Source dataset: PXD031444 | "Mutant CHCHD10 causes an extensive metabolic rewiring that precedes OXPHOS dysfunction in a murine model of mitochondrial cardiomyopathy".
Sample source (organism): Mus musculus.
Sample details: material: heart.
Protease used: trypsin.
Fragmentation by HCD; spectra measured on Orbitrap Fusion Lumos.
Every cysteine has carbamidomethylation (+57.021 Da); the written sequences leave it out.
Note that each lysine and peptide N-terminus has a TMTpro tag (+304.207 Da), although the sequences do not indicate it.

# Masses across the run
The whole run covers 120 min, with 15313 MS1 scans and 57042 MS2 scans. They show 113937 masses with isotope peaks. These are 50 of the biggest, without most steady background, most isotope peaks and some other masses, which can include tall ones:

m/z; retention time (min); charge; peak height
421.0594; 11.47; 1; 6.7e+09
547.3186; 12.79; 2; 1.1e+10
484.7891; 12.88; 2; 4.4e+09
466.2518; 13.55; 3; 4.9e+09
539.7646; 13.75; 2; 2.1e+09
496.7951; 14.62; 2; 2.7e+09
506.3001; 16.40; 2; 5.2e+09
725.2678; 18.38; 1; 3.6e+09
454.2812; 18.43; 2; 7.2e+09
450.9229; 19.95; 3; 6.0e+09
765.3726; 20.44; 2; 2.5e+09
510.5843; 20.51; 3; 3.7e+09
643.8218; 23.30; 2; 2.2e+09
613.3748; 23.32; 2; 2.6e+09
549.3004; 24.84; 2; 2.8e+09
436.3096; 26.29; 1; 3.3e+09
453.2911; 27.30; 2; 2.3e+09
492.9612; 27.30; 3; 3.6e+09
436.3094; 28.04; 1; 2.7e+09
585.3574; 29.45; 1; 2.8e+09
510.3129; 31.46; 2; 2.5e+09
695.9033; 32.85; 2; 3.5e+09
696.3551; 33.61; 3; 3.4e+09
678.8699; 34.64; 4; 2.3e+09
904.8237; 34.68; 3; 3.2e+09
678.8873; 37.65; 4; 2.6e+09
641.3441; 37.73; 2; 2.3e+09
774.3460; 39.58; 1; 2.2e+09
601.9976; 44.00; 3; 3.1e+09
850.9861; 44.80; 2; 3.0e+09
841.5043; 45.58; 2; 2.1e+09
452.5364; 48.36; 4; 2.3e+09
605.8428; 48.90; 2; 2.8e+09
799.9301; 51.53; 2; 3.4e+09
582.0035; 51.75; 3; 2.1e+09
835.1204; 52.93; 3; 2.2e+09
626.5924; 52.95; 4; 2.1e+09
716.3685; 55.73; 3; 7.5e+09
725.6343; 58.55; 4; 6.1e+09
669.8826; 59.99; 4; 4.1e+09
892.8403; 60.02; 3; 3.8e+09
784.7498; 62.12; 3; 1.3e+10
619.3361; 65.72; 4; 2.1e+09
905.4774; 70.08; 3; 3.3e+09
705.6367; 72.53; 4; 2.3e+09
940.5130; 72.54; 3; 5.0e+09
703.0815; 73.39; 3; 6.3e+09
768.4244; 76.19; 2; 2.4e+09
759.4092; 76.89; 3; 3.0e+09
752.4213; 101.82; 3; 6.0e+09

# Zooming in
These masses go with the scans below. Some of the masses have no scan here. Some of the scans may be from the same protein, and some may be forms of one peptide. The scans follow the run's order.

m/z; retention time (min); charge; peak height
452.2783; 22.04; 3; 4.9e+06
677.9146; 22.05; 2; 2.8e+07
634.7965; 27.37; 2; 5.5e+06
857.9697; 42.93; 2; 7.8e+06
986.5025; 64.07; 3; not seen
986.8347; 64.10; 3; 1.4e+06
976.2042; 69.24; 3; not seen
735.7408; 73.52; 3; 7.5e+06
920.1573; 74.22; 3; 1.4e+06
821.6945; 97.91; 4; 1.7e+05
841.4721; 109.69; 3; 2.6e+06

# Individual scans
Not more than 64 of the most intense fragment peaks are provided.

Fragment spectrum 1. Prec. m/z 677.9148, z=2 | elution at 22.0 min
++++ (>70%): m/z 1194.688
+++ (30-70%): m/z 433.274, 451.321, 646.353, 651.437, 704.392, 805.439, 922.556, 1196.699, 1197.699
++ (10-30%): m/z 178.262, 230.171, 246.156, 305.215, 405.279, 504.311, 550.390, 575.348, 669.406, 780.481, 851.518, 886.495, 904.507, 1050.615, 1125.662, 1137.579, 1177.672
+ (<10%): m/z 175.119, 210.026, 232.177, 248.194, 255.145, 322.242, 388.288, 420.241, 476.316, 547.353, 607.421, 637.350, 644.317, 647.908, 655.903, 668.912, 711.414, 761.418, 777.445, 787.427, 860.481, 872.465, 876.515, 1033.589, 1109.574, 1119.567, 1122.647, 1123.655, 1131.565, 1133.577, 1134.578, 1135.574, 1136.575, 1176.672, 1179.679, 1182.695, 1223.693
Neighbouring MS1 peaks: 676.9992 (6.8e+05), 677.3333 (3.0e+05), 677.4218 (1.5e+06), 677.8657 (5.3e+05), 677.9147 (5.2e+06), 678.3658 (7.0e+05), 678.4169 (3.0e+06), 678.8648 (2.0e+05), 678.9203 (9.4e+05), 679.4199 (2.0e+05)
Sequence: QAAETVK - near certain
From: Spectrin beta chain, non-erythrocytic 1 (Sptbn1, Q5DTR4)
Annotation: [(451.321, "y1"), (550.390, "y2"), (651.437, "y3"), (780.481, "y4"), (851.518, "y5"), (922.556, "y6"), (433.274, "b1"), (504.311, "b2"), (575.348, "b3"), (704.392, "b4"), (805.439, "b5"), (904.507, "b6"), (787.427, "b5-H2O"), (886.495, "b6-H2O"), (405.279, "a1"), (476.316, "a2"), (547.353, "a3"), (777.445, "a5"), (876.515, "a6"), (668.912, "precursor-H2O 2+"), (669.406, "precursor-NH3 2+"), (305.215, "whole tag")]

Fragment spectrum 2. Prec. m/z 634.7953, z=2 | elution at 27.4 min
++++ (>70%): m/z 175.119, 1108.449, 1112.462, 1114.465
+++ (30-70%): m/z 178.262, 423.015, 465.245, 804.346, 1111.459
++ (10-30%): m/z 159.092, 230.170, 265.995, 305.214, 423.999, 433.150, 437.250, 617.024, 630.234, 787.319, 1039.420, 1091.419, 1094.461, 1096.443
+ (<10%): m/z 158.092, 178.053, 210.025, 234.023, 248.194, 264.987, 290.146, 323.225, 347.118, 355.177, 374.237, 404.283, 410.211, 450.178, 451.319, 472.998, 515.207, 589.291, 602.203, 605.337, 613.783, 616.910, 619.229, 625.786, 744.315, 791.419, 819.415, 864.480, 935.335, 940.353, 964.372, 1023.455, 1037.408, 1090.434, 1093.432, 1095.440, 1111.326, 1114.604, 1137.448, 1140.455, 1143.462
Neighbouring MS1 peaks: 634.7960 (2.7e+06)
Sequence: CPAWCDR - very likely
From: Inositol polyphosphate-5-phosphatase A (Inpp5a, Q7TNC9)
Annotation: [(175.119, "y1"), (290.146, "y2"), (450.178, "y3"), (804.346, "y6"), (465.245, "b1"), (819.415, "b4"), (158.092, "y1-NH3"), (433.150, "y3-NH3"), (619.229, "y4-NH3"), (787.319, "y6-NH3"), (437.250, "a1"), (605.337, "a3"), (791.419, "a4"), (625.786, "precursor-H2O 2+"), (355.177, "internal PAW"), (515.207, "internal PAWC"), (630.234, "internal PAWCD"), (159.092, "immonium W"), (305.214, "whole tag")]

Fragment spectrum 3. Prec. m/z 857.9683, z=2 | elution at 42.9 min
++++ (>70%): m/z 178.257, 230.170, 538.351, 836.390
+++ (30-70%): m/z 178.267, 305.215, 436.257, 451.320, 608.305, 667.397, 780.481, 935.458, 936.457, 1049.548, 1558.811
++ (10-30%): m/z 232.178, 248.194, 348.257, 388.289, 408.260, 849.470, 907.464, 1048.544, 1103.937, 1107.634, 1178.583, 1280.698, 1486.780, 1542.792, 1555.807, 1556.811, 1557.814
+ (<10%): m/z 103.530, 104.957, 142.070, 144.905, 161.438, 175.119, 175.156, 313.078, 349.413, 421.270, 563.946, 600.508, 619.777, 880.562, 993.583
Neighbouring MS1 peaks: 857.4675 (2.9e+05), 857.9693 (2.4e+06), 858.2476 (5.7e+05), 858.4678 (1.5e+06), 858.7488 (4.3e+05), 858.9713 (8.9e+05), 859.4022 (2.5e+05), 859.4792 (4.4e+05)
Sequence: MGDNNVIESK - near certain
From: Dynactin subunit 6 (Dctn6, Q9WUB4)
Annotation: [(451.320, "y1"), (538.351, "y2"), (667.397, "y3"), (780.481, "y4"), (993.583, "y6"), (1107.634, "y7"), (436.257, "b1"), (608.305, "b3"), (836.390, "b5"), (935.458, "b6"), (1048.544, "b7"), (408.260, "a1"), (907.464, "a6"), (305.215, "whole tag"), (1049.548, "b7 13C")]

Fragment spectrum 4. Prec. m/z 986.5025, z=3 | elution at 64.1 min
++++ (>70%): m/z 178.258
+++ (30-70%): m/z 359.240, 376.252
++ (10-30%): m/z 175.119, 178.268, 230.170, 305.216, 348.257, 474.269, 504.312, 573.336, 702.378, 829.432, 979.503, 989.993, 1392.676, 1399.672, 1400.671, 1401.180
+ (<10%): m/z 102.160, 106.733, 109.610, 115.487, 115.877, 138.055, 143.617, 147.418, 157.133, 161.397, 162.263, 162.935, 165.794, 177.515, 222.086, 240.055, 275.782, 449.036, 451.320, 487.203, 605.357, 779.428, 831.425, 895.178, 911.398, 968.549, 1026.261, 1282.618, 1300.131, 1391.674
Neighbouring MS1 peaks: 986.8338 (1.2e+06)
Sequence: AQTSSAESSFSFCKEEVDALR - near certain
From: Mitotic spindle assembly checkpoint protein MAD1 (Mad1l1, Q9WTX8)
Annotation: [(175.119, "y1"), (359.240, "y3"), (474.269, "y4"), (573.336, "y5"), (702.378, "y6"), (831.425, "y7"), (829.432, "y11 2+"), (989.993, "y14 2+"), (376.252, "b1"), (504.312, "b2"), (605.357, "b3"), (779.428, "b5"), (979.503, "b7"), (1300.131, "b18 2+"), (1282.618, "b10-H2O"), (348.257, "a1"), (305.216, "whole tag")]

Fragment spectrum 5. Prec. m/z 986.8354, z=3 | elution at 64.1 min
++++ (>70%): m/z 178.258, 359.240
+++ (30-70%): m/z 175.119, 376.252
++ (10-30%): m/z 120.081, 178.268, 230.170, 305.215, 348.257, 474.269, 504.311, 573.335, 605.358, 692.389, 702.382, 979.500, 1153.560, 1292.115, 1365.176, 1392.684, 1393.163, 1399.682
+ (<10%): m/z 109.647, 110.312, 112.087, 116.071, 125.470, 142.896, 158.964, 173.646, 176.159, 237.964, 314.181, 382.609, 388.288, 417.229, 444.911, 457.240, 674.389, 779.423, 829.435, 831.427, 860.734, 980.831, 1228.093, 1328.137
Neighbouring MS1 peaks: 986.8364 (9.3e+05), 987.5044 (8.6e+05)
Sequence: AQTSSAESSFSFCKEEVDALR picked at isotope +1 - near certain
From: Mitotic spindle assembly checkpoint protein MAD1 (Mad1l1, Q9WTX8)
Annotation: [(175.119, "y1"), (359.240, "y3"), (474.269, "y4"), (573.335, "y5"), (702.382, "y6"), (831.427, "y7"), (829.435, "y11 2+"), (376.252, "b1"), (504.311, "b2"), (605.358, "b3"), (692.389, "b4"), (779.423, "b5"), (979.500, "b7"), (1153.560, "b9"), (457.240, "y4-NH3"), (674.389, "b4-H2O"), (348.257, "a1"), (980.831, "precursor-NH3 3+"), (112.087, "immonium R-NH3"), (120.081, "immonium F"), (305.215, "whole tag")]

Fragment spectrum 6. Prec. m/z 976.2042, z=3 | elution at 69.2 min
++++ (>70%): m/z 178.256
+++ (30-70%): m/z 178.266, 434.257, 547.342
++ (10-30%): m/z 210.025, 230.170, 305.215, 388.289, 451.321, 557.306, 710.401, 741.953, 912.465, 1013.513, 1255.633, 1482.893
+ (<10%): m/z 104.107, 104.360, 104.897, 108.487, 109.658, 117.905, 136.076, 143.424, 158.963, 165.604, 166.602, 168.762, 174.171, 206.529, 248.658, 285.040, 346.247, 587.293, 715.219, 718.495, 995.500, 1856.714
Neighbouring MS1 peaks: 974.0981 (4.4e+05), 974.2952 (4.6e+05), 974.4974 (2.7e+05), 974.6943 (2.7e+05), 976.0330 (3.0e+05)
Sequence: EIYSDTLESTPMLEKEK picked at isotope +1 - near certain
From: Inositol polyphosphate-5-phosphatase A (Inpp5a, Q7TNC9)
Annotation: [(451.321, "y1"), (1482.893, "y7"), (741.953, "y7 2+"), (434.257, "b1"), (547.342, "b2"), (710.401, "b3"), (912.465, "b5"), (1013.513, "b6"), (1255.633, "b8"), (995.500, "b6-H2O"), (136.076, "immonium Y"), (305.215, "whole tag")]

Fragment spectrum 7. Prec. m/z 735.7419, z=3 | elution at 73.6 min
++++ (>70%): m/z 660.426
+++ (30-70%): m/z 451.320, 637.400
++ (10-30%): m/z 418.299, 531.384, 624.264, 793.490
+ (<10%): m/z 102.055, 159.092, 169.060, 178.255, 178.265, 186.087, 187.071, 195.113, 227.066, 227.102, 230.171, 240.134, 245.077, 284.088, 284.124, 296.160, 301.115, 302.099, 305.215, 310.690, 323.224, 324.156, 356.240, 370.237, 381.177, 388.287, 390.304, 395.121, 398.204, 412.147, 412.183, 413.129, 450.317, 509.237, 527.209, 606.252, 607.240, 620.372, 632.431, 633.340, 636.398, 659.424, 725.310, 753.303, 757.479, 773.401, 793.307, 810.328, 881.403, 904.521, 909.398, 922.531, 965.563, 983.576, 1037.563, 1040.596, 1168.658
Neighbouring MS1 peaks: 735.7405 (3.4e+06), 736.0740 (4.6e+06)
Sequence: ILEPPEGQDEGVWK - near certain
From: MOB-like protein phocein (Mob4, Q6PEB6)
Annotation: [(451.320, "y1"), (637.400, "y2"), (793.490, "y4"), (922.531, "y5"), (1037.563, "y6"), (773.401, "y11 2+"), (418.299, "b1"), (531.384, "b2"), (660.426, "b3"), (757.479, "b4"), (983.576, "b6"), (1040.596, "b7"), (1168.658, "b8"), (620.372, "y2-NH3"), (310.690, "y2-NH3 2+"), (904.521, "y5-H2O"), (965.563, "b6-H2O"), (390.304, "a1"), (632.431, "a3"), (169.060, "internal EG-H2O"), (186.087, "internal GQ"), (187.071, "internal EG"), (195.113, "internal PP"), (227.066, "internal DE-H2O"), (227.102, "internal EP"), (245.077, "internal DE"), (284.088, "internal DEG-H2O"), (284.124, "internal PEG"), (301.115, "internal GQD"), (302.099, "internal DEG"), (324.156, "internal EPP"), (381.177, "internal PPEG"), (412.183, "internal PEGQ"), (509.237, "internal PPEGQ"), (527.209, "internal PEGQD"), (624.264, "internal PPEGQD"), (102.055, "immonium E"), (159.092, "immonium W"), (305.215, "whole tag")]

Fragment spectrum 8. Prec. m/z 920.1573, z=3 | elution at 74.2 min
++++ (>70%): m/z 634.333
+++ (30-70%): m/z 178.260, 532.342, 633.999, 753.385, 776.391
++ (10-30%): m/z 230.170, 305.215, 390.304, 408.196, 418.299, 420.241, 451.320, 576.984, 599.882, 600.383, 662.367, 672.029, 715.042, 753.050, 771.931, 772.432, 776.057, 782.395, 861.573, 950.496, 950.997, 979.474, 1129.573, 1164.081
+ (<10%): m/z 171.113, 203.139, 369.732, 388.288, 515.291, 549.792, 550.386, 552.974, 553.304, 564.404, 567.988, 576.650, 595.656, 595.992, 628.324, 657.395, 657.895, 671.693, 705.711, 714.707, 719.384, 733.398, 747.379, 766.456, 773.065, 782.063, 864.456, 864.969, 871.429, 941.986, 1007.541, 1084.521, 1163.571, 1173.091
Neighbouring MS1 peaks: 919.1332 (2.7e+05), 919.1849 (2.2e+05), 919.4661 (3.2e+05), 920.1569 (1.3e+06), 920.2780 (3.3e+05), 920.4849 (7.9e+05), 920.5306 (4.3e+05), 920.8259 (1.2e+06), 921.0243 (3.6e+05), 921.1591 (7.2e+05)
Sequence: LNPHKDNDGGAGDLEDSLVAL - very likely
From: Protein phosphatase 1B (Ppm1b, P36993)
Annotation: [(203.139, "y2"), (418.299, "b1"), (532.342, "b2"), (766.456, "b4"), (599.882, "b5 2+"), (657.395, "b6 2+"), (771.931, "b8 2+"), (950.496, "b13 2+"), (941.986, "b13-NH3 2+"), (1164.081, "b17-NH3 2+"), (390.304, "a1"), (305.215, "whole tag"), (600.383, "b5 2+ 13C"), (657.895, "b6 2+ 13C"), (772.432, "b8 2+ 13C"), (950.997, "b13 2+ 13C")]

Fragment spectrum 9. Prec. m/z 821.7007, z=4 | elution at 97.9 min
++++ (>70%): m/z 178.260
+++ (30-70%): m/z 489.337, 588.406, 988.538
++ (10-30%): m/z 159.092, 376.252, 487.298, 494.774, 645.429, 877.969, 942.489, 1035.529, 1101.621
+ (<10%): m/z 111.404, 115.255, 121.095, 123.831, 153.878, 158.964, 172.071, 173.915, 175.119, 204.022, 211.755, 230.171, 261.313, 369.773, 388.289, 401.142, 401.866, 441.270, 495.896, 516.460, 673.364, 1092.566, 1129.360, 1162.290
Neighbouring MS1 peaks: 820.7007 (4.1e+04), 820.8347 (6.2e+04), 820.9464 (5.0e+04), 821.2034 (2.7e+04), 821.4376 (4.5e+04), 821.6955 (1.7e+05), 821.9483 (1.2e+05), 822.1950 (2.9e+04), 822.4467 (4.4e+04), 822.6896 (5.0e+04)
Sequence: AIVGNNDLLWEDYEEKLADQALR - very likely
From: Bridging integrator 2 (Bin2, D3Z6Q9)
Annotation: [(175.119, "y1"), (487.298, "y4"), (673.364, "y6"), (877.969, "y12 2+"), (942.489, "y13 2+"), (1035.529, "y14 2+"), (376.252, "b1"), (489.337, "b2"), (588.406, "b3"), (645.429, "b4"), (988.538, "b7"), (1101.621, "b8"), (172.071, "internal GN"), (401.142, "internal GNND"), (159.092, "immonium W")]

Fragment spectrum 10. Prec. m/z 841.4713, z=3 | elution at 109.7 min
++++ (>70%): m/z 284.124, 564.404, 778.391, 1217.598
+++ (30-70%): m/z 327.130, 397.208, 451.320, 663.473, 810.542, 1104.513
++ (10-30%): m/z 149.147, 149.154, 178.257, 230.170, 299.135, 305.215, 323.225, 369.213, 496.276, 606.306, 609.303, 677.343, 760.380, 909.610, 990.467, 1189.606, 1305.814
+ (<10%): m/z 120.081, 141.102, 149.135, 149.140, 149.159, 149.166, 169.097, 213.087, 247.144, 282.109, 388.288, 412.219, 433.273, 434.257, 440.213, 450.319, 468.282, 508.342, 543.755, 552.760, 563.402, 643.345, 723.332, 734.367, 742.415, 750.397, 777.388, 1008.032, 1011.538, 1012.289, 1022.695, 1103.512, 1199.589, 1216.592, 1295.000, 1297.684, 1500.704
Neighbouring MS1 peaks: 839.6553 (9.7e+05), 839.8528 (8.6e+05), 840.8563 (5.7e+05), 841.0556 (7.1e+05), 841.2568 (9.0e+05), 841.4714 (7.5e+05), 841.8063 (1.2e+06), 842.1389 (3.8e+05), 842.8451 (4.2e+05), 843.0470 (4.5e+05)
Sequence: EGDATPDNIPADIVFVLK - near certain
From: DnaJ homolog subfamily B member 5 (Dnajb5, O89114)
Annotation: [(451.320, "y1"), (564.404, "y2"), (663.473, "y3"), (810.542, "y4"), (909.610, "y5"), (1022.695, "y6"), (1305.814, "y9"), (434.257, "b1"), (606.306, "b3"), (677.343, "b4"), (778.391, "b5"), (990.467, "b7"), (1104.513, "b8"), (1217.598, "b9"), (1500.704, "b12"), (760.380, "b5-H2O"), (1199.589, "b9-H2O"), (750.397, "a5"), (1189.606, "a9"), (141.102, "internal PA-CO"), (169.097, "internal PA"), (213.087, "internal PD"), (247.144, "internal VF"), (284.124, "internal PAD"), (327.130, "internal PDN"), (397.208, "internal IPAD"), (440.213, "internal PDNI"), (496.276, "internal PADIV"), (643.345, "internal PADIVF"), (120.081, "immonium F"), (305.215, "whole tag")]

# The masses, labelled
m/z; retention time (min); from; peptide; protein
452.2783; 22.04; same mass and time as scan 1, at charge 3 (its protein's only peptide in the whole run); QAAETVK; Sptbn1 (rests on one peptide)
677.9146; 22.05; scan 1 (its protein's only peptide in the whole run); QAAETVK; Sptbn1 (rests on one peptide)
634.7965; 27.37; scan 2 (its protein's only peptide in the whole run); CPAWCDR; Inpp5a (rests on one peptide)
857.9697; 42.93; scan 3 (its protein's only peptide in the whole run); MGDNNVIESK; Dctn6 (rests on one peptide)
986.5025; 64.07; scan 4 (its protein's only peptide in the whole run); AQTSSAESSFSFCKEEVDALR; Mad1l1 (rests on one peptide)
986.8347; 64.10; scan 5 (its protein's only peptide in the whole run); AQTSSAESSFSFCKEEVDALR picked at isotope +1; Mad1l1 (rests on one peptide)
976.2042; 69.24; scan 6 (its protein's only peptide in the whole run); EIYSDTLESTPMLEKEK picked at isotope +1; Inpp5a (rests on one peptide)
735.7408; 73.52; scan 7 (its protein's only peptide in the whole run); ILEPPEGQDEGVWK; Mob4 (rests on one peptide)
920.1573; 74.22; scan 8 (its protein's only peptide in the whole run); LNPHKDNDGGAGDLEDSLVAL; Ppm1b (rests on one peptide)
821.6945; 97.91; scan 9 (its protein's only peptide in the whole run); AIVGNNDLLWEDYEEKLADQALR; Bin2 (rests on one peptide)
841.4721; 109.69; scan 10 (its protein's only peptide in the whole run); EGDATPDNIPADIVFVLK; Dnajb5 (rests on one peptide)

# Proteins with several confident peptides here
- Scans 2 and 6: 2 peptides of Inositol polyphosphate-5-phosphatase A (Inpp5a, Q7TNC9). These scans cover residues 134-150 and 344-350 of its 412 residues.